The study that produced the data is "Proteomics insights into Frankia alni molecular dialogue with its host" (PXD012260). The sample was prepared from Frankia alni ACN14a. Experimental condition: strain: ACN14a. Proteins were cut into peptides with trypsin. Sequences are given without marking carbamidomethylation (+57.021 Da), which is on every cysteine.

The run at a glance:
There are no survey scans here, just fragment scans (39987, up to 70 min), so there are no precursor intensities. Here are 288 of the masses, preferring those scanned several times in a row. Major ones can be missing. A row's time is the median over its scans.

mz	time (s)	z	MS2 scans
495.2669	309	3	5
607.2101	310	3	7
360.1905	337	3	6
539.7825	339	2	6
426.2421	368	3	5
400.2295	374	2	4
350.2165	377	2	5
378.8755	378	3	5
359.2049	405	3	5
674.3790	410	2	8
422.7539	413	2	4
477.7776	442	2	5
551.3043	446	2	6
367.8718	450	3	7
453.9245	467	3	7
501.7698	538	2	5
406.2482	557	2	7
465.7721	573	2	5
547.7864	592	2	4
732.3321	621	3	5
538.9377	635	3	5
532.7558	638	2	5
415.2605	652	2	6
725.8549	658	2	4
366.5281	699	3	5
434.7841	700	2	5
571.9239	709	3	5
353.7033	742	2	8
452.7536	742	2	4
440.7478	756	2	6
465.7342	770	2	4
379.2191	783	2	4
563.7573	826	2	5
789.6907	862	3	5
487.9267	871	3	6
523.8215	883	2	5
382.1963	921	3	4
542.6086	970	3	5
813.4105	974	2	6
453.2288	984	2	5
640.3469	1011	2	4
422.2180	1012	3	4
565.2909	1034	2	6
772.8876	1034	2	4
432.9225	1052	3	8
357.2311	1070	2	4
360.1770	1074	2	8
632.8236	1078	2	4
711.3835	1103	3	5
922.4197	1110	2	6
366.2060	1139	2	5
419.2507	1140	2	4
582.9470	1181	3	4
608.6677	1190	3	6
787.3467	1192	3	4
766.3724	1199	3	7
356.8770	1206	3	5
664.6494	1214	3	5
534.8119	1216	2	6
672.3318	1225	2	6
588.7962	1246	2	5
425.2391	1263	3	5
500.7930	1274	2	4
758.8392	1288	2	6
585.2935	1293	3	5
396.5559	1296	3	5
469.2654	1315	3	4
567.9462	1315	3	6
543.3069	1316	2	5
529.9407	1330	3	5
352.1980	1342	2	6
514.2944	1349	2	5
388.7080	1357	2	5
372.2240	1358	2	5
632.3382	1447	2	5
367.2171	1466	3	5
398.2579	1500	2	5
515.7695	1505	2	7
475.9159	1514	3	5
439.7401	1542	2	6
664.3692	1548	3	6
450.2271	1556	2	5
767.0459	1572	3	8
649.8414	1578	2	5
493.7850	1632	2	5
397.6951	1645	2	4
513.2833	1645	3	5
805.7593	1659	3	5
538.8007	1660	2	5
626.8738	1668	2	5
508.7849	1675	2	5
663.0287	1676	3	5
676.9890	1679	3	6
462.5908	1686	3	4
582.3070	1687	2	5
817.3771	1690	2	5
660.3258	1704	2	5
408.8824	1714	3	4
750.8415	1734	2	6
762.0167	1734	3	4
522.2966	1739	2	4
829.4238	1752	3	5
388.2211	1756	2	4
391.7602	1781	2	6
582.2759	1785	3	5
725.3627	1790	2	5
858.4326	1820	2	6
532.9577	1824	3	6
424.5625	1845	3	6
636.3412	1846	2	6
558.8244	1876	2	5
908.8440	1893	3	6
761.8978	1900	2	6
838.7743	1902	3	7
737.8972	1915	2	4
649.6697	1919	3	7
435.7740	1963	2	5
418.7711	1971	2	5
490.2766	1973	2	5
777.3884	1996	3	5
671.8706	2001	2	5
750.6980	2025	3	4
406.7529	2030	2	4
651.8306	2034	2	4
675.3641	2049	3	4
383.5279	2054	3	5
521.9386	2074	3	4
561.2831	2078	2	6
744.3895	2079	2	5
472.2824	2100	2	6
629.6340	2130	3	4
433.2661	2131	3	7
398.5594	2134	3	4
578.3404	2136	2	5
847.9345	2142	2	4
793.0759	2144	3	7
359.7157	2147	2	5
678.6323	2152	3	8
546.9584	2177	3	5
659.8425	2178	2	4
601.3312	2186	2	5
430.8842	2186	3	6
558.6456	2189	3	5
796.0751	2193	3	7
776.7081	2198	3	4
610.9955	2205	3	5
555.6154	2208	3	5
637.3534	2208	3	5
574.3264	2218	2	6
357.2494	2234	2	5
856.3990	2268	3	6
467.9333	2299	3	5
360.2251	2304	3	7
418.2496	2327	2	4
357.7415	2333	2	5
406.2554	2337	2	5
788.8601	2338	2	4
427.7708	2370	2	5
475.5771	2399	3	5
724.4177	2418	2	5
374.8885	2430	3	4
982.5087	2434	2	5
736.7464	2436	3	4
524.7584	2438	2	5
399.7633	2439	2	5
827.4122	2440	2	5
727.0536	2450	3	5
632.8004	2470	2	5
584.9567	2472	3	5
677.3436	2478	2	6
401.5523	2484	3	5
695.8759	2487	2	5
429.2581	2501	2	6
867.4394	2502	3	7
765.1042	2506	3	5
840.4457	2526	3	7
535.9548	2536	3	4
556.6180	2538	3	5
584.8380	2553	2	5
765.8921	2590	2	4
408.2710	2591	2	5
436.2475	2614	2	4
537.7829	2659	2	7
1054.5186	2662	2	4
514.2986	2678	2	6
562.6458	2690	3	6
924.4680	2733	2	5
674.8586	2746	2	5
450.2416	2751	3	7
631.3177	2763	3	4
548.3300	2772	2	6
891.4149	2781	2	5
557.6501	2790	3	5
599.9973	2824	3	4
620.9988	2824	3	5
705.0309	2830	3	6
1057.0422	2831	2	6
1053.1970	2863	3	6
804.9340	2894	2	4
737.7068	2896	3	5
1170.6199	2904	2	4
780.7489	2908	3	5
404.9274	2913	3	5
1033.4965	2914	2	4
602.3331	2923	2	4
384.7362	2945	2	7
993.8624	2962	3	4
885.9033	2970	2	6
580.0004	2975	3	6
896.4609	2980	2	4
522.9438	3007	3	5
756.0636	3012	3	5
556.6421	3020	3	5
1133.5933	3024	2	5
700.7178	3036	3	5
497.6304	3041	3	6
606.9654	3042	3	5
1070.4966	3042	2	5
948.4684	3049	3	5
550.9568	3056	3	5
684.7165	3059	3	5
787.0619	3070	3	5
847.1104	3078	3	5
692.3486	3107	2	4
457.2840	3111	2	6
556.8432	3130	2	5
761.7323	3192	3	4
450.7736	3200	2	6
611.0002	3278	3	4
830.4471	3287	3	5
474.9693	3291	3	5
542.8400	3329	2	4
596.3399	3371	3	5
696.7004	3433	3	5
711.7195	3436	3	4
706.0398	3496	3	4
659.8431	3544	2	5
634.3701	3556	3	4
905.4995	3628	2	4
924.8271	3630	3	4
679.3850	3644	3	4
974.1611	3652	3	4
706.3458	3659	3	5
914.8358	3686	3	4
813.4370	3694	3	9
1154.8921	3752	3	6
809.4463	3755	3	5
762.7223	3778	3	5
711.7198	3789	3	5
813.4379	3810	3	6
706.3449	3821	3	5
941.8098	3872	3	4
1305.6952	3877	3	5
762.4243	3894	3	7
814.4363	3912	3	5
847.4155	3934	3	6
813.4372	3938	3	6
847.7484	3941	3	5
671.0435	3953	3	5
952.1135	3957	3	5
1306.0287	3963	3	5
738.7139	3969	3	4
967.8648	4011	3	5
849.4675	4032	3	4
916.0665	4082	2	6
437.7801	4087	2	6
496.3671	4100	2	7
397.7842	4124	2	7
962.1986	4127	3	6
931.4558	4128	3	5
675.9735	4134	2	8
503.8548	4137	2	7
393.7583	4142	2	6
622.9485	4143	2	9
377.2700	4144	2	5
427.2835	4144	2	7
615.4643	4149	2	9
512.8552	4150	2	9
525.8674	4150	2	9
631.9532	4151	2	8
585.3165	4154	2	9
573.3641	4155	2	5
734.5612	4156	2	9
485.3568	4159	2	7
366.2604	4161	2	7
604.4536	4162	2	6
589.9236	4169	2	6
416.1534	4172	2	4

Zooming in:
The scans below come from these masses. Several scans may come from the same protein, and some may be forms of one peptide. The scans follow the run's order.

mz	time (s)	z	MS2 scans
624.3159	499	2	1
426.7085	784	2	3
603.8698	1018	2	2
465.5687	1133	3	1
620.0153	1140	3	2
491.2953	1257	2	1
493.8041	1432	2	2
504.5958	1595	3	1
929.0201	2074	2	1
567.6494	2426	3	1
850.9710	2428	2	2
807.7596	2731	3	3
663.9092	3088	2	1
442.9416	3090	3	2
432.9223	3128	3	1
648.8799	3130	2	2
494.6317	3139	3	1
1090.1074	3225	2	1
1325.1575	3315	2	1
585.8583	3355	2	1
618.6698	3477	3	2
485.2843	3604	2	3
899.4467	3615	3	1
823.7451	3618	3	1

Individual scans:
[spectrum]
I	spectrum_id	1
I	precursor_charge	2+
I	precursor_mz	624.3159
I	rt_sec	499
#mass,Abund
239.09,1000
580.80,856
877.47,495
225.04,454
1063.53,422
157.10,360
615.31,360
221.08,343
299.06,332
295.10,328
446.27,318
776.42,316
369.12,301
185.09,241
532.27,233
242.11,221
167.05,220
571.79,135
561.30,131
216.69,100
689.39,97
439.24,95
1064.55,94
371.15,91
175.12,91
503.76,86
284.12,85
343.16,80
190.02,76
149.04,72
Call: SPGETSKDAVTR [99%]
Source protein: Phosphoglycerate kinase (pgk, Q0RH06)
Annotation: 175.12 = y1 | 446.27 = y4 | 561.30 = y5 | 689.39 = y6 | 776.42 = y7 | 877.47 = y8 | 439.24 = y8^2+ | 503.76 = y9^2+ | 1063.53 = y10 | 532.27 = y10^2+ | 580.80 = y11^2+ | 185.09 = b2 | 242.11 = b3 | 371.15 = b4 | 571.79 = y11-H2O^2+ | 157.10 = a2 | 343.16 = a4 | 615.31 = precursor-H2O^2+ | 284.12 = internal PGE

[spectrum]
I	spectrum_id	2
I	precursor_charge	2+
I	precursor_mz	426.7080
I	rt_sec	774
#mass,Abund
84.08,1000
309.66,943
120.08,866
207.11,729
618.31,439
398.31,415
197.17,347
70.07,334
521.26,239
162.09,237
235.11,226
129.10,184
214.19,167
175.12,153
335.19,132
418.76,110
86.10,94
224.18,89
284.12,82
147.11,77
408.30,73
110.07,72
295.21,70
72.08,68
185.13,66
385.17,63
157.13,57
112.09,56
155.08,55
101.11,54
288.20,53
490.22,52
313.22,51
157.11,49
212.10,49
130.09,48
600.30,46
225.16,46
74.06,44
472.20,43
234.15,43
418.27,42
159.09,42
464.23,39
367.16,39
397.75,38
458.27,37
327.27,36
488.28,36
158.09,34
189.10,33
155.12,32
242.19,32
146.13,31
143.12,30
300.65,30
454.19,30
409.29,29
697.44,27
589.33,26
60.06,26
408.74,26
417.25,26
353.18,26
Call: FSPGETSK [99%]
Source protein: Phosphoglycerate kinase (pgk, Q0RH06)
Annotation: 147.11 = y1 | 234.15 = y2 | 335.19 = y3 | 464.23 = y4 | 521.26 = y5 | 618.31 = y6 | 309.66 = y6^2+ | 353.18 = y7^2+ | 235.11 = b2 | 129.10 = y1-H2O | 130.09 = y1-NH3 | 600.30 = y6-H2O | 300.65 = y6-H2O^2+ | 207.11 = a2 | 155.08 = internal PG | 284.12 = internal PGE | 385.17 = internal PGET | 472.20 = internal PGETS | 70.07 = Imm-P | 74.06 = Imm-T | 84.08 = Imm-K-NH3 | 101.11 = Imm-K | 120.08 = Imm-F

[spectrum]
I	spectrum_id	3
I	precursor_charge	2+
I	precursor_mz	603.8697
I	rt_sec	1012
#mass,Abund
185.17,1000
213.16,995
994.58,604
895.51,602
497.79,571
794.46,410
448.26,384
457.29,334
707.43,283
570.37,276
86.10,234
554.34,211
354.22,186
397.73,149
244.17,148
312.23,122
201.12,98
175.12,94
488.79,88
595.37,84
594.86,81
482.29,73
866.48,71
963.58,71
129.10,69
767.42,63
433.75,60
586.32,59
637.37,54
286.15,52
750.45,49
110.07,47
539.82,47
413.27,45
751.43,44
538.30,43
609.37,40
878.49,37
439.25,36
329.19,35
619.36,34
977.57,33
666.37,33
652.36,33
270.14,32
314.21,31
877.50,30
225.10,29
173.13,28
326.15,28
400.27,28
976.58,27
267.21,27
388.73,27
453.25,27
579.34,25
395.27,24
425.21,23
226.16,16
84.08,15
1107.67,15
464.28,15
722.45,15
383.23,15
Call: VIVTSHLGRPK [99%]
Source protein: Phosphoglycerate kinase (pgk, Q0RH06)
Annotation: 244.17 = y2 | 400.27 = y3 | 457.29 = y4 | 570.37 = y5 | 707.43 = y6 | 354.22 = y6^2+ | 794.46 = y7 | 397.73 = y7^2+ | 895.51 = y8 | 448.26 = y8^2+ | 994.58 = y9 | 497.79 = y9^2+ | 1107.67 = y10 | 554.34 = y10^2+ | 213.16 = b2 | 312.23 = b3 | 413.27 = b4 | 637.37 = b6 | 750.45 = b7 | 963.58 = b9 | 482.29 = b9^2+ | 129.10 = y1-H2O | 226.16 = y2-H2O | 388.73 = y7-H2O^2+ | 877.50 = y8-H2O | 878.49 = y8-NH3 | 439.25 = y8-H2O^2+ | 488.79 = y9-H2O^2+ | 395.27 = b4-H2O | 619.36 = b6-H2O | 185.17 = a2 | 609.37 = a6 | 722.45 = a7 | 594.86 = precursor-H2O^2+ | 173.13 = internal VT-CO | 201.12 = internal VT | 225.10 = internal SH | 314.21 = internal IVT | 326.15 = internal TSH | 425.21 = internal VTSH | 84.08 = Imm-K-NH3 | 86.10 = Imm-L/I | 110.07 = Imm-H | 595.37 = precursor-H2O^2+ M+1

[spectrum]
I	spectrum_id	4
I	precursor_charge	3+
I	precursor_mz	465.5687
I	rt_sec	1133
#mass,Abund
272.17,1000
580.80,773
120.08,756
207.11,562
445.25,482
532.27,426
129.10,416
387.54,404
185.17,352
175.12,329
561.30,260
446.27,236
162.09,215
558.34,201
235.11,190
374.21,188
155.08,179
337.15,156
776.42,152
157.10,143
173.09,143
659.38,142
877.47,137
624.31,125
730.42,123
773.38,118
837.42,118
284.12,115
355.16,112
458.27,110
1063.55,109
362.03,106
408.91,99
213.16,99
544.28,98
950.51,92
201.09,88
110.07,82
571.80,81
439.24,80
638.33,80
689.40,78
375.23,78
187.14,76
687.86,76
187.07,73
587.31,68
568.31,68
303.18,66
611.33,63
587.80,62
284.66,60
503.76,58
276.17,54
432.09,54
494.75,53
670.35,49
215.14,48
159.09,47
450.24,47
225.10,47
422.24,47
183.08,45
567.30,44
Relative to scan 1, this peptide measures about 147.07 Da heavier. Shared peaks include that scan's y6, y7, y8, y8^2+, y9^2+, y10, y10^2+ and y11^2+.
Call: FSPGETSKDAVTR [99%]
Source protein: Phosphoglycerate kinase (pgk, Q0RH06)
Annotation: 175.12 = y1 | 276.17 = y2 | 375.23 = y3 | 446.27 = y4 | 561.30 = y5 | 689.40 = y6 | 776.42 = y7 | 877.47 = y8 | 439.24 = y8^2+ | 503.76 = y9^2+ | 1063.55 = y10 | 532.27 = y10^2+ | 580.80 = y11^2+ | 387.54 = y11^3+ | 624.31 = y12^2+ | 235.11 = b2 | 494.75 = y9-H2O^2+ | 571.80 = y11-H2O^2+ | 207.11 = a2 | 155.08 = internal PG | 187.07 = internal GE | 284.12 = internal PGE | 120.08 = Imm-F

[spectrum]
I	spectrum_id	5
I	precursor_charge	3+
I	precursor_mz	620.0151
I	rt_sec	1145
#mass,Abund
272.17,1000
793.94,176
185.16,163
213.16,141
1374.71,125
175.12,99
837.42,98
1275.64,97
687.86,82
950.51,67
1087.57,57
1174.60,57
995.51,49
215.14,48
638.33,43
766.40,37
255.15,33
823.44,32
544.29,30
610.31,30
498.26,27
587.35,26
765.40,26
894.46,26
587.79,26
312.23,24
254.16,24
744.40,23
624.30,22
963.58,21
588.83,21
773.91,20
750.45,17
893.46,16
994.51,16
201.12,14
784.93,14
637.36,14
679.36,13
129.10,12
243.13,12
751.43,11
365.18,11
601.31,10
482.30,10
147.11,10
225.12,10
Compared with scan 3, this peptide measures about 651.30 Da heavier. Recurring here: scan 3's b2, b3, b6, b7 and b9. Shifted by that mass, divided by the ion's charge: that scan's y8^2+ to 773.91 (y14^2+ here), y9^2+ to 823.44 (y15^2+ here).
Call: VIVTSHLGRPKGEPDPR [90%]
Source protein: Phosphoglycerate kinase (pgk, Q0RH06)
Annotation: 175.12 = y1 | 272.17 = y2 | 773.91 = y14^2+ | 823.44 = y15^2+ | 213.16 = b2 | 312.23 = b3 | 637.36 = b6 | 750.45 = b7 | 963.58 = b9 | 793.94 = b15^2+ | 254.16 = y2-H2O | 255.15 = y2-NH3 | 765.40 = y14-NH3^2+ | 784.93 = b15-H2O^2+ | 185.16 = a2 | 201.12 = internal VT | 624.30 = internal PKGEPD

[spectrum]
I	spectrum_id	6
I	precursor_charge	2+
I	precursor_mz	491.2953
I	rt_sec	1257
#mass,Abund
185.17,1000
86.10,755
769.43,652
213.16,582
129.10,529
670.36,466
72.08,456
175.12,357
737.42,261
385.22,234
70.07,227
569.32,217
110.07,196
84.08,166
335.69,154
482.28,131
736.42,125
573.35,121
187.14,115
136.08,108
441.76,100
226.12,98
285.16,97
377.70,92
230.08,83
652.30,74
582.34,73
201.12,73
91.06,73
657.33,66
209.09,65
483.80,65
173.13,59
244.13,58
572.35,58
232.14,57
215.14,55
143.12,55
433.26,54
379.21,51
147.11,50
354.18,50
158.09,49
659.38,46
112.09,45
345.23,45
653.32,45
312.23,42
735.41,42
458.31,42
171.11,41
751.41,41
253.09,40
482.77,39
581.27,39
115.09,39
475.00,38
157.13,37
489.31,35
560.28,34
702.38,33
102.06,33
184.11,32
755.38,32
Against scan 3, the neutral mass is about 225.15 Da lighter. Shared peaks include that scan's b2 and b3. Moved by the same mass: scan 3's y3 to 175.12 (y1 here), y4 to 232.14 (y2 here), y5 to 345.23 (y3 here), y6 to 482.28 (y4 here), y7 to 569.32 (y5 here).
Call: VIVTSHLGR [99%]
Source protein: Phosphoglycerate kinase (pgk, Q0RH06)
Annotation: 175.12 = y1 | 232.14 = y2 | 345.23 = y3 | 482.28 = y4 | 569.32 = y5 | 285.16 = y5^2+ | 670.36 = y6 | 335.69 = y6^2+ | 769.43 = y7 | 385.22 = y7^2+ | 441.76 = y8^2+ | 213.16 = b2 | 312.23 = b3 | 158.09 = y1-NH3 | 185.17 = a2 | 143.12 = internal LG-CO | 171.11 = internal LG | 173.13 = internal VT-CO | 201.12 = internal VT | 72.08 = Imm-V | 86.10 = Imm-L/I | 110.07 = Imm-H | 112.09 = Imm-R-NH3

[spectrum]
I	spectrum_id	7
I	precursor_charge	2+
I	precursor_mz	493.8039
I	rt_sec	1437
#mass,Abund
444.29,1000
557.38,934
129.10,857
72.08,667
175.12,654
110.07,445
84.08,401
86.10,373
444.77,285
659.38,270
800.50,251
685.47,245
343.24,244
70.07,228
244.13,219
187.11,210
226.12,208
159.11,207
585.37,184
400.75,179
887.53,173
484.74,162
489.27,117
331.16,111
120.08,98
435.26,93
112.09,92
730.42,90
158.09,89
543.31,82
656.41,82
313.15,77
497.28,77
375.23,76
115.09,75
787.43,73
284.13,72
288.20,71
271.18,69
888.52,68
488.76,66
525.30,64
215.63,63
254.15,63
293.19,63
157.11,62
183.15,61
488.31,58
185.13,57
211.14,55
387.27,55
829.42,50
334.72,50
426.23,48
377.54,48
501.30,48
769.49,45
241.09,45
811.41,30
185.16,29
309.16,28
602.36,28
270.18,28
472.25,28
Call: VSDKLGVIR [99%]
Source protein: Phosphoglycerate kinase (pgk, Q0RH06)
Annotation: 175.12 = y1 | 288.20 = y2 | 387.27 = y3 | 444.29 = y4 | 557.38 = y5 | 685.47 = y6 | 343.24 = y6^2+ | 800.50 = y7 | 400.75 = y7^2+ | 887.53 = y8 | 187.11 = b2 | 157.11 = y1-H2O | 158.09 = y1-NH3 | 271.18 = y2-NH3 | 334.72 = y6-NH3^2+ | 435.26 = y8-H2O^2+ | 284.13 = b3-H2O | 525.30 = b5-H2O | 159.11 = a2 | 244.13 = internal DK | 270.18 = internal LGV | 331.16 = internal SDK | 72.08 = Imm-V | 84.08 = Imm-K-NH3 | 86.10 = Imm-L/I | 112.09 = Imm-R-NH3
Probably co-isolated: GGSGAGLNLSR/2 at m/z 494.76, with 375.23 = y3 | 602.36 = y5 | 659.38 = y6 | 730.42 = y7

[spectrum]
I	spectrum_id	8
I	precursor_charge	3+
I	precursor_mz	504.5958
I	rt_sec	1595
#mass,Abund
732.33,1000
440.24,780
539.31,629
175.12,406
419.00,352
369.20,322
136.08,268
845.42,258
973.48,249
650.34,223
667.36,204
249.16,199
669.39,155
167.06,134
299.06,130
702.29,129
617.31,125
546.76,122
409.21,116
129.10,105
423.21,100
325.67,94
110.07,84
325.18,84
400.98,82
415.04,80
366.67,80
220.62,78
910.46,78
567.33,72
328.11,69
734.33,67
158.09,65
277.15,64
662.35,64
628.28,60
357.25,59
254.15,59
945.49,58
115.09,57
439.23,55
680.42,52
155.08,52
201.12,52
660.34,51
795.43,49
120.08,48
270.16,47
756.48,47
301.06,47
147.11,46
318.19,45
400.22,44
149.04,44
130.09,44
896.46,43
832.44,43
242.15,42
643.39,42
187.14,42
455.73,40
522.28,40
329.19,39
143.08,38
Call: MRTIDDLQVAGHR [99%]
Source protein: Phosphoglycerate kinase (pgk, Q0RH06)
Annotation: 175.12 = y1 | 369.20 = y3 | 440.24 = y4 | 220.62 = y4^2+ | 539.31 = y5 | 270.16 = y5^2+ | 667.36 = y6 | 617.31 = b5 | 732.33 = b6 | 366.67 = b6^2+ | 845.42 = b7 | 423.21 = b7^2+ | 973.48 = b8 | 158.09 = y1-NH3 | 522.28 = y5-NH3 | 650.34 = y6-NH3 | 325.67 = y6-NH3^2+ | 439.23 = y8-H2O^2+ | 945.49 = a8 | 242.15 = internal LQ | 110.07 = Imm-H

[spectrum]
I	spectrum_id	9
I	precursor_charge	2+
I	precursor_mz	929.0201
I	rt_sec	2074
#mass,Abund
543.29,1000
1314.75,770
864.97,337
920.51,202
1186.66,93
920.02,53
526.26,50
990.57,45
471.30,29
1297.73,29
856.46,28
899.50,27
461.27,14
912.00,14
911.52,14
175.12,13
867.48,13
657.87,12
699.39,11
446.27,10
Call: RLSADPARPYAVVLGGSK [60%]; something else [40%]
Source protein: Phosphoglycerate kinase (pgk, Q0RH06), if the peptide is right
Annotation: 461.27 = y5 | 990.57 = y10 | 1314.75 = y13 | 657.87 = y13^2+ | 543.29 = b5 | 867.48 = b8 | 1297.73 = y13-NH3 | 526.26 = b5-NH3 | 920.02 = precursor-H2O^2+ | 920.51 = precursor-NH3^2+

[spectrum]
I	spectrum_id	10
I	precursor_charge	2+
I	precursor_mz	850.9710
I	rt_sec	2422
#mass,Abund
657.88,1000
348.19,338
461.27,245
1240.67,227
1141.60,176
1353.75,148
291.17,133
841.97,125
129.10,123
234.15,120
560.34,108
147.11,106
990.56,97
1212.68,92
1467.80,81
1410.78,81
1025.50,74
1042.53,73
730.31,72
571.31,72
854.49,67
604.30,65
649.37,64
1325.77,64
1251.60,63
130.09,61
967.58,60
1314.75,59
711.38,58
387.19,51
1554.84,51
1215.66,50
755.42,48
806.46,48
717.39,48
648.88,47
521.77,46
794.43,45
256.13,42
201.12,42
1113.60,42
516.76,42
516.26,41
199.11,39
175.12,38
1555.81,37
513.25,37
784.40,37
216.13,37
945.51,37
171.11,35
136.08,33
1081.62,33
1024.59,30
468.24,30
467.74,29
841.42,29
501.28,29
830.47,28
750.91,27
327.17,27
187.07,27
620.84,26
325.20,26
Call: LSADPARPYAVVLGGSK [99%]
Source protein: Phosphoglycerate kinase (pgk, Q0RH06)
Annotation: 147.11 = y1 | 234.15 = y2 | 291.17 = y3 | 348.19 = y4 | 461.27 = y5 | 560.34 = y6 | 990.56 = y10 | 1314.75 = y13 | 657.88 = y13^2+ | 750.91 = y15^2+ | 794.43 = y16^2+ | 201.12 = b2 | 387.19 = b4 | 711.38 = b7 | 1042.53 = b10 | 521.77 = b10^2+ | 1141.60 = b11 | 571.31 = b11^2+ | 1240.67 = b12 | 620.84 = b12^2+ | 1353.75 = b13 | 1410.78 = b14 | 1467.80 = b15 | 1554.84 = b16 | 129.10 = y1-H2O | 130.09 = y1-NH3 | 216.13 = y2-H2O | 648.88 = y13-H2O^2+ | 649.37 = y13-NH3^2+ | 1025.50 = b10-NH3 | 513.25 = b10-NH3^2+ | 1212.68 = a12 | 1325.77 = a13 | 841.97 = precursor-H2O^2+ | 171.11 = internal AV | 187.07 = internal AD | 325.20 = internal PAR | 136.08 = Imm-Y

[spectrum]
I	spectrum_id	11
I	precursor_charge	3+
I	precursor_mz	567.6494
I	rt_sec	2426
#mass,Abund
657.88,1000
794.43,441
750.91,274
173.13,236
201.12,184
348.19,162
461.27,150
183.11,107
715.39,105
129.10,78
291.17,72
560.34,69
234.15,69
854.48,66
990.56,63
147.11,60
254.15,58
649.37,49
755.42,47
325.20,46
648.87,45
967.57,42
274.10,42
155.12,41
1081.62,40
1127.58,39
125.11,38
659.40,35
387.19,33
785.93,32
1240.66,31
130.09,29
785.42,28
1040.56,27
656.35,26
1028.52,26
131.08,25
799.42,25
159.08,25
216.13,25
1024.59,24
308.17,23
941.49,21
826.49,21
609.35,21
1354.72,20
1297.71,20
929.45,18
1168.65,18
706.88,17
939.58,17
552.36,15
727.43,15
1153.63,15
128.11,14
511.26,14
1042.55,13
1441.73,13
Same neutral mass as scan 10, in a different charge state and at about the same time. Shared peaks include scan 10's y3, y4, y5, y6, y10, y13^2+, y15^2+ and y16^2+.
Call: LSADPARPYAVVLGGSK [99%]
Source protein: Phosphoglycerate kinase (pgk, Q0RH06)
Annotation: 147.11 = y1 | 234.15 = y2 | 291.17 = y3 | 348.19 = y4 | 461.27 = y5 | 560.34 = y6 | 990.56 = y10 | 609.35 = y12^2+ | 657.88 = y13^2+ | 715.39 = y14^2+ | 750.91 = y15^2+ | 794.43 = y16^2+ | 201.12 = b2 | 387.19 = b4 | 1240.66 = b12 | 129.10 = y1-H2O | 130.09 = y1-NH3 | 216.13 = y2-H2O | 648.87 = y13-H2O^2+ | 649.37 = y13-NH3^2+ | 706.88 = y14-NH3^2+ | 785.42 = y16-H2O^2+ | 183.11 = b2-H2O | 254.15 = b3-H2O | 173.13 = a2 | 131.08 = internal SA-CO | 159.08 = internal SA | 274.10 = internal SAD | 325.20 = internal PAR | 785.93 = y16-H2O^2+ M+1

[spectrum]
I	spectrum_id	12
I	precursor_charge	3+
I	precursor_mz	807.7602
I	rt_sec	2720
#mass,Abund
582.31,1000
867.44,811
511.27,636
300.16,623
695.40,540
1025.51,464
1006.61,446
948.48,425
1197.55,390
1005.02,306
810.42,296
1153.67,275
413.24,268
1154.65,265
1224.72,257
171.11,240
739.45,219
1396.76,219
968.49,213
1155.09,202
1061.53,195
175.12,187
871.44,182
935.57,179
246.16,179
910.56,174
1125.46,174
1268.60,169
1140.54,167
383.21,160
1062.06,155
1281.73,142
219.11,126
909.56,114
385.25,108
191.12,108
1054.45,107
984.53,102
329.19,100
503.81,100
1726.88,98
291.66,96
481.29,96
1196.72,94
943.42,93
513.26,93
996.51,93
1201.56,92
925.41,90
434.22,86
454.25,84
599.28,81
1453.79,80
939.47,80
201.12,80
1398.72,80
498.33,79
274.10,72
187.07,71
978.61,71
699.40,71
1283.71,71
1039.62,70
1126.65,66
Call: LGELLGRPVAFAGDGTGDIAGAHAR [99%]
Source protein: Phosphoglycerate kinase (pgk, Q0RH06)
Annotation: 175.12 = y1 | 246.16 = y2 | 383.21 = y3 | 511.27 = y5 | 582.31 = y6 | 291.66 = y6^2+ | 695.40 = y7 | 810.42 = y8 | 867.44 = y9 | 434.22 = y9^2+ | 968.49 = y10 | 1025.51 = y11 | 513.26 = y11^2+ | 1140.54 = y12 | 599.28 = y13^2+ | 1268.60 = y14 | 948.48 = y20^2+ | 1005.02 = y21^2+ | 171.11 = b2 | 300.16 = b3 | 413.24 = b4 | 739.45 = b7 | 935.57 = b9 | 1006.61 = b10 | 503.81 = b10^2+ | 1153.67 = b11 | 1281.73 = b13 | 1396.76 = b14 | 1453.79 = b15 | 1726.88 = b18 | 939.47 = y20-H2O^2+ | 996.51 = y21-NH3^2+ | 385.25 = a4 | 978.61 = a10 | 187.07 = internal GE | 191.12 = internal AF-CO | 219.11 = internal AF | 274.10 = internal DGT

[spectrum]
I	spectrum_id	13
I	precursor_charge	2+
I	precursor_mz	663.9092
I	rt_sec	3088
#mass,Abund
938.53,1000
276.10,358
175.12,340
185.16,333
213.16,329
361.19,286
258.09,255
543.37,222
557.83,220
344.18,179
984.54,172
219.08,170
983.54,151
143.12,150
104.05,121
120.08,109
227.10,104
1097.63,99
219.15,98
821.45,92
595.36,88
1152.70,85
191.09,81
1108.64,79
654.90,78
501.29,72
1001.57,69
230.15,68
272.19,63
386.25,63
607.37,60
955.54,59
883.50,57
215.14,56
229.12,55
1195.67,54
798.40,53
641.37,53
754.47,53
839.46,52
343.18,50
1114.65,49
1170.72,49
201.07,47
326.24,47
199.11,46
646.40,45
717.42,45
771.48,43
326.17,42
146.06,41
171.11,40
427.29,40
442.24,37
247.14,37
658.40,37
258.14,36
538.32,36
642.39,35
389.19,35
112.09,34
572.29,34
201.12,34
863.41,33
Call: LVLTELDVLRR [99%]
Source protein: Phosphoglycerate kinase (pgk, Q0RH06)
Annotation: 175.12 = y1 | 543.37 = y4 | 658.40 = y5 | 771.48 = y6 | 386.25 = y6^2+ | 1001.57 = y8 | 501.29 = y8^2+ | 1114.65 = y9 | 557.83 = y9^2+ | 607.37 = y10^2+ | 213.16 = b2 | 326.24 = b3 | 427.29 = b4 | 883.50 = b8 | 1152.70 = b10 | 641.37 = y5-NH3 | 754.47 = y6-NH3 | 984.54 = y8-NH3 | 1097.63 = y9-NH3 | 538.32 = b5-H2O | 185.16 = a2 | 654.90 = precursor-H2O^2+ | 112.09 = Imm-R-NH3
Probably co-isolated: MSGIPVRLEPEV/2 at m/z 663.86, with 219.08 = b2 | 276.10 = b3 | 344.18 = y3 | 389.19 = b4 | 938.53 = y8 | 983.54 = b9 | 1108.64 = y10 | 1195.67 = y11

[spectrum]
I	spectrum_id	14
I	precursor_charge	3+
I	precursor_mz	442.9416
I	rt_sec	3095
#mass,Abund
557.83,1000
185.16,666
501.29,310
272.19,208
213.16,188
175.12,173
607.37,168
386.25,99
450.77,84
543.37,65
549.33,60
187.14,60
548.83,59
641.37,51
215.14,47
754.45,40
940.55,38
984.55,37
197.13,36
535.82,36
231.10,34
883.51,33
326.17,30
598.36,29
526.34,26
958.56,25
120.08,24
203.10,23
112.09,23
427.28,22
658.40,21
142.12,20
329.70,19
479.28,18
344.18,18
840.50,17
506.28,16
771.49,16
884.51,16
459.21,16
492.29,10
Same neutral mass as scan 13, at another charge and at about the same time. The peaks in common include scan 13's y1, y4, y5, y6, y6^2+, y8^2+, y9^2+ and y10^2+.
Call: LVLTELDVLRR [99%]
Source protein: Phosphoglycerate kinase (pgk, Q0RH06)
Annotation: 175.12 = y1 | 543.37 = y4 | 272.19 = y4^2+ | 658.40 = y5 | 329.70 = y5^2+ | 771.49 = y6 | 386.25 = y6^2+ | 450.77 = y7^2+ | 501.29 = y8^2+ | 557.83 = y9^2+ | 607.37 = y10^2+ | 213.16 = b2 | 883.51 = b8 | 427.28 = y3-NH3 | 526.34 = y4-NH3 | 641.37 = y5-NH3 | 754.45 = y6-NH3 | 984.55 = y8-NH3 | 492.29 = y8-H2O^2+ | 548.83 = y9-H2O^2+ | 598.36 = y10-H2O^2+ | 185.16 = a2 | 187.14 = internal LT-CO | 197.13 = internal LT-H2O | 203.10 = internal TE-CO | 215.14 = internal LT | 231.10 = internal TE | 326.17 = internal LTE-H2O | 344.18 = internal LTE | 459.21 = internal TELD | 112.09 = Imm-R-NH3 | 549.33 = y9-H2O^2+ M+1

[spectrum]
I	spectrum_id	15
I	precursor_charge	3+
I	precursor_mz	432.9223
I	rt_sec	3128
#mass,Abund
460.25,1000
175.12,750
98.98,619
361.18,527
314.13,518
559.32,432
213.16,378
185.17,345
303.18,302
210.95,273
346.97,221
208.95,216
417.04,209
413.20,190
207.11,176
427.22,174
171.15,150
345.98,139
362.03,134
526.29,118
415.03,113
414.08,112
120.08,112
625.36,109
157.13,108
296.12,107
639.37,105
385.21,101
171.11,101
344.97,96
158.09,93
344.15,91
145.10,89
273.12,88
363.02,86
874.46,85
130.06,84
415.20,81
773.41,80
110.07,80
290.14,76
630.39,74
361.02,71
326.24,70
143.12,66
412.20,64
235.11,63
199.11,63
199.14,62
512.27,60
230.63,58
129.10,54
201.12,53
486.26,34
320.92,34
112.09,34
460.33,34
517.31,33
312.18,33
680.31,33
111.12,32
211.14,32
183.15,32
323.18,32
Call: IVLPTDVVVADR [99%]
Source protein: Phosphoglycerate kinase (pgk, Q0RH06)
Annotation: 175.12 = y1 | 290.14 = y2 | 361.18 = y3 | 460.25 = y4 | 230.63 = y4^2+ | 559.32 = y5 | 773.41 = y7 | 874.46 = y8 | 486.26 = y9^2+ | 213.16 = b2 | 326.24 = b3 | 639.37 = b6 | 158.09 = y1-NH3 | 273.12 = y2-NH3 | 344.15 = y3-NH3 | 185.17 = a2 | 143.12 = internal VA-CO | 171.11 = internal VA | 171.15 = internal VV-CO | 183.15 = internal LP-CO | 199.11 = internal PT | 199.14 = internal VV | 211.14 = internal LP | 296.12 = internal PTD-H2O | 314.13 = internal PTD | 385.21 = internal VVAD | 413.20 = internal PTDV | 427.22 = internal LPTD | 512.27 = internal PTDVV | 112.09 = Imm-R-NH3

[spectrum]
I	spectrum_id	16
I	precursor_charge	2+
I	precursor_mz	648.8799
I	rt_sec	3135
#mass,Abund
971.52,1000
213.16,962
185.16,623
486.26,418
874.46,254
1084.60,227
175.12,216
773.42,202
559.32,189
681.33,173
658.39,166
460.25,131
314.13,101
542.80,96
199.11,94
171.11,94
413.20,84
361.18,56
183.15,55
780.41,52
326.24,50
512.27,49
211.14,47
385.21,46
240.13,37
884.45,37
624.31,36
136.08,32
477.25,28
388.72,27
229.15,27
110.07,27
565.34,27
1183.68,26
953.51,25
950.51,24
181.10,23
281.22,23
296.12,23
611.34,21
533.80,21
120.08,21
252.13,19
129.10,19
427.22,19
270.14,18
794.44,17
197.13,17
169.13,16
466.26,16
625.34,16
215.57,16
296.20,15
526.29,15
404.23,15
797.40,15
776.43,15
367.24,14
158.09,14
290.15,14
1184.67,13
The same neutral mass as scan 15, at another charge and at about the same time. Shared peaks include that scan's y1, y2, y3, y4, y5, y7, y8 and y9^2+.
Call: IVLPTDVVVADR [99%]
Source protein: Phosphoglycerate kinase (pgk, Q0RH06)
Annotation: 175.12 = y1 | 290.15 = y2 | 361.18 = y3 | 460.25 = y4 | 559.32 = y5 | 658.39 = y6 | 773.42 = y7 | 874.46 = y8 | 971.52 = y9 | 486.26 = y9^2+ | 1084.60 = y10 | 542.80 = y10^2+ | 213.16 = b2 | 326.24 = b3 | 158.09 = y1-NH3 | 953.51 = y9-H2O | 477.25 = y9-H2O^2+ | 533.80 = y10-H2O^2+ | 185.16 = a2 | 171.11 = internal VA | 181.10 = internal PT-H2O | 183.15 = internal LP-CO | 199.11 = internal PT | 211.14 = internal LP | 296.12 = internal PTD-H2O | 314.13 = internal PTD | 385.21 = internal VVAD | 413.20 = internal PTDV | 427.22 = internal LPTD | 512.27 = internal PTDVV | 611.34 = internal PTDVVV

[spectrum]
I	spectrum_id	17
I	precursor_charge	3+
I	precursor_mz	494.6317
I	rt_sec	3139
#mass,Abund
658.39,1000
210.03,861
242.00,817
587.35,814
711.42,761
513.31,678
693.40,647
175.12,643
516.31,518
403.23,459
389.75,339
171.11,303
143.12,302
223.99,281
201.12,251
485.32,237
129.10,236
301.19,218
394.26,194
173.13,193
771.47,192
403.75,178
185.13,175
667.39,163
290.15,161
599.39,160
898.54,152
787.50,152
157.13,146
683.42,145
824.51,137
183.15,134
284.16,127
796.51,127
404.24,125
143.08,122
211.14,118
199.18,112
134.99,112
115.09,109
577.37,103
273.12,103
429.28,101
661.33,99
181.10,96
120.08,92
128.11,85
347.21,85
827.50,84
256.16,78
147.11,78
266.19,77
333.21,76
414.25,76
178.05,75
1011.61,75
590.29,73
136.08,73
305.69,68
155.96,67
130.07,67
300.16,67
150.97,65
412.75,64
Call: VRASVPTIAALLDR [99%]
Source protein: Phosphoglycerate kinase (pgk, Q0RH06)
Annotation: 175.12 = y1 | 290.15 = y2 | 403.23 = y3 | 516.31 = y4 | 587.35 = y5 | 658.39 = y6 | 771.47 = y7 | 414.25 = b4 | 513.31 = b5 | 305.69 = b6^2+ | 711.42 = b7 | 824.51 = b8 | 412.75 = b8^2+ | 273.12 = y2-NH3 | 693.40 = b7-H2O | 347.21 = b7-H2O^2+ | 403.75 = b8-H2O^2+ | 404.24 = b8-NH3^2+ | 485.32 = a5 | 683.42 = a7 | 796.51 = a8 | 115.09 = internal AA-CO | 143.08 = internal AA | 157.13 = internal IA-CO | 185.13 = internal IA | 256.16 = internal IAA | 284.16 = internal SVP
Probably co-isolated: VATSLLADLGIKPGK/3 at m/z 494.97, with 147.11 = y1 | 171.11 = b2 | 301.19 = y3 | 429.28 = y4 | 599.39 = y6 | 827.50 = y8 | 898.54 = y9 | 1011.61 = y10

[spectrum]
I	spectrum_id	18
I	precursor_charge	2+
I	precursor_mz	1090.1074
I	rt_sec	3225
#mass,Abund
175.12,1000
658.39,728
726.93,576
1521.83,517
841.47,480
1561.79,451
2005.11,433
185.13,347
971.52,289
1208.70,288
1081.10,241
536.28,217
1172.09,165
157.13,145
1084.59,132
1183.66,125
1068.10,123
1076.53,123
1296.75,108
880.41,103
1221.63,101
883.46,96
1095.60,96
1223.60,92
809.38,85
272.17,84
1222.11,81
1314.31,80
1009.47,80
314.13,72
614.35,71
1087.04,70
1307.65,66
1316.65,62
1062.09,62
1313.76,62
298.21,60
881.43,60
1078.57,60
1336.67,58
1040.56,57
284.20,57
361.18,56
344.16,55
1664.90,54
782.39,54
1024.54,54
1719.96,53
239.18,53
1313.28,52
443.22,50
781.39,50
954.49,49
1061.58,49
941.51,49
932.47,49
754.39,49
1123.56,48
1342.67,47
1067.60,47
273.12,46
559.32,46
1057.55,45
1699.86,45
Relative to scan 16, the neutral mass is about 882.45 Da heavier. Shared peaks include that scan's y1, y3, y5, y6, y9 and y10. Shifted by that mass: that scan's b3 to 1208.70 (b12 here).
Call: ALLAEGGDRIVLPTDVVVADR [99%]
Source protein: Phosphoglycerate kinase (pgk, Q0RH06)
Annotation: 175.12 = y1 | 361.18 = y3 | 559.32 = y5 | 658.39 = y6 | 971.52 = y9 | 1084.59 = y10 | 1183.66 = y11 | 1296.75 = y12 | 726.93 = y13^2+ | 841.47 = y16^2+ | 941.51 = y18^2+ | 185.13 = b2 | 298.21 = b3 | 883.46 = b9 | 1208.70 = b12 | 1521.83 = b15 | 1719.96 = b17 | 2005.11 = b20 | 273.12 = y2-NH3 | 344.16 = y3-NH3 | 443.22 = y4-NH3 | 954.49 = y9-NH3 | 1664.90 = y16-NH3 | 157.13 = a2 | 1081.10 = precursor-H2O^2+ | 314.13 = internal PTD

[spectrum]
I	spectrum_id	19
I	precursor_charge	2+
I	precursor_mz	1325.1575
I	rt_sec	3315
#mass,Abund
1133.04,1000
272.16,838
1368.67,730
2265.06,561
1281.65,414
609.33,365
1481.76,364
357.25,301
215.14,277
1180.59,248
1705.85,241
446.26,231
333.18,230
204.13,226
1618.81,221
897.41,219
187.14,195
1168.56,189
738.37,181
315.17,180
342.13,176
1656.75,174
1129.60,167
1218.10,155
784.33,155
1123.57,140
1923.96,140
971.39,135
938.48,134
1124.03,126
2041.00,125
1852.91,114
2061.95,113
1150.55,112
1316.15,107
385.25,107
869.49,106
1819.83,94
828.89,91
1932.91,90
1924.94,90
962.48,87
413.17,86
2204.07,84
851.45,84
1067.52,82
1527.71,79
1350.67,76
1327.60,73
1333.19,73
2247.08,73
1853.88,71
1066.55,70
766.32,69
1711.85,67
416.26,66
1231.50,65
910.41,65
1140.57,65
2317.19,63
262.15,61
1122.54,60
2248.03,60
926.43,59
Call: TLGIPEDAFSHISTGGGASLEYLEGK [99%]
Source protein: Phosphoglycerate kinase (pgk, Q0RH06)
Annotation: 204.13 = y2 | 333.18 = y3 | 446.26 = y4 | 609.33 = y5 | 738.37 = y6 | 851.45 = y7 | 938.48 = y8 | 1066.55 = y10 | 1123.57 = y11 | 1180.59 = y12 | 1481.76 = y15 | 1618.81 = y16 | 1705.85 = y17 | 1852.91 = y18 | 1923.96 = y19 | 962.48 = y19^2+ | 2265.06 = y22 | 1133.04 = y22^2+ | 1218.10 = y24^2+ | 215.14 = b2 | 272.16 = b3 | 385.25 = b4 | 1168.56 = b11 | 1281.65 = b12 | 1368.67 = b13 | 1711.85 = b18 | 2041.00 = b21 | 2204.07 = b22 | 315.17 = y3-H2O | 2247.08 = y22-H2O | 2248.03 = y22-NH3 | 1124.03 = y22-H2O^2+ | 1150.55 = b11-H2O | 1350.67 = b13-H2O | 187.14 = a2 | 357.25 = a4 | 1140.57 = a11 | 1316.15 = precursor-H2O^2+ | 342.13 = internal PED | 413.17 = internal PEDA

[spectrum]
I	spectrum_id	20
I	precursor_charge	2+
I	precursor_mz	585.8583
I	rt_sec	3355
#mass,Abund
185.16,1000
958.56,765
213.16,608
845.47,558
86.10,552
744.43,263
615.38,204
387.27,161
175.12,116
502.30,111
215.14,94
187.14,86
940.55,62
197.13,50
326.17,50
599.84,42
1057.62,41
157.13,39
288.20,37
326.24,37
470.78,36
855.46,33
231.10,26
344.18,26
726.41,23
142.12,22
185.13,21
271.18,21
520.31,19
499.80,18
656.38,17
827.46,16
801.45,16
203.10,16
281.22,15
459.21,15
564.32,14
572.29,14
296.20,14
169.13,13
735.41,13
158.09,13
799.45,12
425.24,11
Compared with scan 14, this peptide measures about 156.10 Da lighter. Shared peaks include scan 14's b2 and y1. Shifted by that mass: scan 14's y4 to 387.27 (y3 here), y5 to 502.30 (y4 here), y6 to 615.38 (y5 here).
Call: LVLTELDVLR [99%]
Source protein: Phosphoglycerate kinase (pgk, Q0RH06)
Annotation: 175.12 = y1 | 288.20 = y2 | 387.27 = y3 | 502.30 = y4 | 615.38 = y5 | 744.43 = y6 | 845.47 = y7 | 958.56 = y8 | 1057.62 = y9 | 213.16 = b2 | 326.24 = b3 | 158.09 = y1-NH3 | 271.18 = y2-NH3 | 726.41 = y6-H2O | 827.46 = y7-H2O | 940.55 = y8-H2O | 470.78 = y8-H2O^2+ | 520.31 = y9-H2O^2+ | 185.16 = a2 | 187.14 = internal LT-CO | 197.13 = internal LT-H2O | 203.10 = internal TE-CO | 215.14 = internal LT | 231.10 = internal TE | 326.17 = internal LTE-H2O | 344.18 = internal LTE | 459.21 = internal TELD | 86.10 = Imm-L/I

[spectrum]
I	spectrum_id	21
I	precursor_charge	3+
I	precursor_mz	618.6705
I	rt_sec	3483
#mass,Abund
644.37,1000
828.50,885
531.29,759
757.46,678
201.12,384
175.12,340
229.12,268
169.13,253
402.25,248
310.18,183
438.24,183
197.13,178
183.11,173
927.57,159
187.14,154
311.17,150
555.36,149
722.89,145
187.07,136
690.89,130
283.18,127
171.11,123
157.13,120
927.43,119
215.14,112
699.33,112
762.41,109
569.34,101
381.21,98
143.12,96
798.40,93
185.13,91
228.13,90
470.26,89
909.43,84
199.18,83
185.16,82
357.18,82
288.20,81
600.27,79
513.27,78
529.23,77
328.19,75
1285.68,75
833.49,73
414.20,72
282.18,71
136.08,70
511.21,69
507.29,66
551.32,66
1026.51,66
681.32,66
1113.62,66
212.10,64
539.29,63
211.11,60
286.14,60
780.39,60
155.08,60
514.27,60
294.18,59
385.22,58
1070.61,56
Call: EVVAGLGDGEVALLENLR [99%]
Source protein: Phosphoglycerate kinase (pgk, Q0RH06)
Annotation: 175.12 = y1 | 288.20 = y2 | 402.25 = y3 | 531.29 = y4 | 644.37 = y5 | 757.46 = y6 | 828.50 = y7 | 927.57 = y8 | 1113.62 = y10 | 1285.68 = y12 | 229.12 = b2 | 328.19 = b3 | 569.34 = b6 | 798.40 = b9 | 1026.51 = b11 | 385.22 = y3-NH3 | 513.27 = y4-H2O | 514.27 = y4-NH3 | 690.89 = y13-H2O^2+ | 211.11 = b2-H2O | 310.18 = b3-H2O | 381.21 = b4-H2O | 438.24 = b5-H2O | 551.32 = b6-H2O | 780.39 = b9-H2O | 909.43 = b10-H2O | 201.12 = a2 | 143.12 = internal VA-CO | 157.13 = internal AL-CO | 171.11 = internal VA | 185.13 = internal AL | 187.07 = internal GE | 228.13 = internal NL | 286.14 = internal LGD | 357.18 = internal LEN | 470.26 = internal LLEN

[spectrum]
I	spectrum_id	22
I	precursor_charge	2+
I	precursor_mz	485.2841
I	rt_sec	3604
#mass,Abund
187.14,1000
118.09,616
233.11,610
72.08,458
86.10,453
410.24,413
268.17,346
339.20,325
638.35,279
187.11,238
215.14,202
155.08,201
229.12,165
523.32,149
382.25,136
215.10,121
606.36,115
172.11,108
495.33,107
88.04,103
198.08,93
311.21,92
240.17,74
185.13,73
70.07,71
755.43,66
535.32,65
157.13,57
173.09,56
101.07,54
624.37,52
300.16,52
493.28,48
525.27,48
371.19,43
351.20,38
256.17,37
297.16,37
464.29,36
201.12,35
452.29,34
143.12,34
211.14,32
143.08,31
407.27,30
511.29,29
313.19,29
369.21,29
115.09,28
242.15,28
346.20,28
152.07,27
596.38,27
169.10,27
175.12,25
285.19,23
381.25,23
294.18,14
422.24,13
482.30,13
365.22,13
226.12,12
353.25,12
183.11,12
Call: TLPGLAALDV [99%]
Source protein: Phosphoglycerate kinase (pgk, Q0RH06)
Annotation: 118.09 = y1 | 233.11 = y2 | 346.20 = y3 | 755.43 = y8 | 215.14 = b2 | 369.21 = b4 | 482.30 = b5 | 624.37 = b7 | 215.10 = y2-H2O | 294.18 = b3-H2O | 351.20 = b4-H2O | 464.29 = b5-H2O | 535.32 = b6-H2O | 606.36 = b7-H2O | 187.14 = a2 | 596.38 = a7 | 115.09 = internal AA-CO | 143.08 = internal AA | 155.08 = internal PG | 157.13 = internal LA-CO | 185.13 = internal LA | 201.12 = internal LD-CO | 211.14 = internal LP | 229.12 = internal LD | 242.15 = internal GLA | 256.17 = internal LAA | 268.17 = internal LPG | 300.16 = internal ALD | 313.19 = internal GLAA | 339.20 = internal PGLA | 371.19 = internal AALD | 381.25 = internal LPGL | 410.24 = internal PGLAA | 523.32 = internal PGLAAL | 70.07 = Imm-P | 72.08 = Imm-V | 86.10 = Imm-L/I | 88.04 = Imm-D

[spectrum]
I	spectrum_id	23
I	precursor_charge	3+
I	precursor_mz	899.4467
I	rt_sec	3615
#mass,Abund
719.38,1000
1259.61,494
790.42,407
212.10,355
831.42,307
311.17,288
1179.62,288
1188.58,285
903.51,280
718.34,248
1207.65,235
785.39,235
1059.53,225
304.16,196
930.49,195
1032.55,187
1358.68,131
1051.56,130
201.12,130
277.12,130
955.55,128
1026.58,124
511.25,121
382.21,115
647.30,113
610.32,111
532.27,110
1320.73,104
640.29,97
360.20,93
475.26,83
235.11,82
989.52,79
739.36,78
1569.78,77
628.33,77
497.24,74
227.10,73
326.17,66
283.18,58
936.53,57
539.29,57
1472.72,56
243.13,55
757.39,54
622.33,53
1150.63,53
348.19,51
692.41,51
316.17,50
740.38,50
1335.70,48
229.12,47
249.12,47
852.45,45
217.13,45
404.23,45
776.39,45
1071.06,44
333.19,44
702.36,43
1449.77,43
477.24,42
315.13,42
Call: LDGAATVFWN[+0.9840]GPMGVFELAPFAAGTR [80%]; LDGAATVFWNGPMGVFELAPFAAGTR with an M+1 precursor [10%]
The 1 Da shift has two readings: isotope or deamidation.
Source protein: Phosphoglycerate kinase (pgk, Q0RH06)
Annotation for the leading candidate: 333.19 = y3 | 404.23 = y4 | 475.26 = y5 | 622.33 = y6 | 719.38 = y7 | 360.20 = y7^2+ | 790.42 = y8 | 903.51 = y9 | 1032.55 = y10 | 1179.62 = y11 | 1335.70 = y13 | 229.12 = b2 | 628.33 = b7 | 702.36 = y7-NH3 | 511.25 = b6-H2O | 610.32 = b7-H2O | 757.39 = b8-H2O | 201.12 = a2 | 315.13 = internal DGAA | 316.17 = internal APF | 348.19 = internal TVF

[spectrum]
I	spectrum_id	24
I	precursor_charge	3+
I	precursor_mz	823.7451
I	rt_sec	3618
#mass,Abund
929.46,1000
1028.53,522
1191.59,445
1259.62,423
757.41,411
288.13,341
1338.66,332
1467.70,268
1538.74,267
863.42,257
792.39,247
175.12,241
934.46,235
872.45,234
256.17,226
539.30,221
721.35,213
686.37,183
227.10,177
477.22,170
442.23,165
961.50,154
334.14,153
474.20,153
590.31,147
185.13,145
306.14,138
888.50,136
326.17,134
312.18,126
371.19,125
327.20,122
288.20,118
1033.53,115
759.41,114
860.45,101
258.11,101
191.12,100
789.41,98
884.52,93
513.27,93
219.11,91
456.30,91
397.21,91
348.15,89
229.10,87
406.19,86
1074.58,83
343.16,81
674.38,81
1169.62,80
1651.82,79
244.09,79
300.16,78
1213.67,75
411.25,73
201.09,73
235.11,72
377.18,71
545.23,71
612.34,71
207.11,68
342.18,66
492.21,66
Call: ASFADALAALAEFYVGDAFGAVHR [99%]
Source protein: Phosphoglycerate kinase (pgk, Q0RH06)
Annotation: 175.12 = y1 | 312.18 = y2 | 411.25 = y3 | 539.30 = y5 | 686.37 = y6 | 757.41 = y7 | 929.46 = y9 | 1028.53 = y10 | 1191.59 = y11 | 1338.66 = y12 | 1467.70 = y13 | 1538.74 = y14 | 1651.82 = y15 | 306.14 = b3 | 377.18 = b4 | 492.21 = b5 | 288.13 = b3-H2O | 474.20 = b5-H2O | 545.23 = b6-H2O | 185.13 = internal AL | 191.12 = internal FA-CO | 201.09 = internal AE | 207.11 = internal SF-CO | 219.11 = internal FA | 235.11 = internal SF | 244.09 = internal GDA | 256.17 = internal ALA | 258.11 = internal ADA | 300.16 = internal DAL | 327.20 = internal ALAA | 334.14 = internal FAD | 343.16 = internal VGDA | 348.15 = internal AEF | 371.19 = internal ADAL

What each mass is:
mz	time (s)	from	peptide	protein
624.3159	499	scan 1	SPGETSKDAVTR	pgk
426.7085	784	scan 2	FSPGETSK	pgk
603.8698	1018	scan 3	VIVTSHLGRPK	pgk
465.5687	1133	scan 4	FSPGETSKDAVTR	pgk
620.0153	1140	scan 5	VIVTSHLGRPKGEPDPR	pgk
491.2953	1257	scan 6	VIVTSHLGR	pgk
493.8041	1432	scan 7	VSDKLGVIR	pgk
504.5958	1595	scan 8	MRTIDDLQVAGHR	pgk
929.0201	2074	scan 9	RLSADPARPYAVVLGGSK (uncertain)	pgk, if the peptide is right
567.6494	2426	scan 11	LSADPARPYAVVLGGSK	pgk
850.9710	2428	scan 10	LSADPARPYAVVLGGSK	pgk
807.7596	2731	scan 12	LGELLGRPVAFAGDGTGDIAGAHAR	pgk
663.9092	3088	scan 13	LVLTELDVLRR	pgk
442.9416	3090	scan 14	LVLTELDVLRR	pgk
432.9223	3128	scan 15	IVLPTDVVVADR	pgk
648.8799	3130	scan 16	IVLPTDVVVADR	pgk
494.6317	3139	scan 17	VRASVPTIAALLDR	pgk
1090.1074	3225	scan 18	ALLAEGGDRIVLPTDVVVADR	pgk
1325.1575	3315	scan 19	TLGIPEDAFSHISTGGGASLEYLEGK	pgk
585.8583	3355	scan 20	LVLTELDVLR	pgk
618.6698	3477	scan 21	EVVAGLGDGEVALLENLR	pgk
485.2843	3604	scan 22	TLPGLAALDV	pgk
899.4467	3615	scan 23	LDGAATVFWN[+0.9840]GPMGVFELAPFAAGTR (uncertain)	pgk
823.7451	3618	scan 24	ASFADALAALAEFYVGDAFGAVHR	pgk

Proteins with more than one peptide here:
- Scans 1, 2, 3, 4, 5, 6, 7, 8, 10, 11, 12, 13, 14, 15, 16, 17, 18, 19, 20, 21, 22, 23 and 24: 20 peptides of Phosphoglycerate kinase (pgk, Q0RH06). These scans cover residues 1-13, 39-52, 56-72, 82-161, 180-216, 258-278, 314-339 and 365-400 of its 400 residues. Scan 9 may belong here too.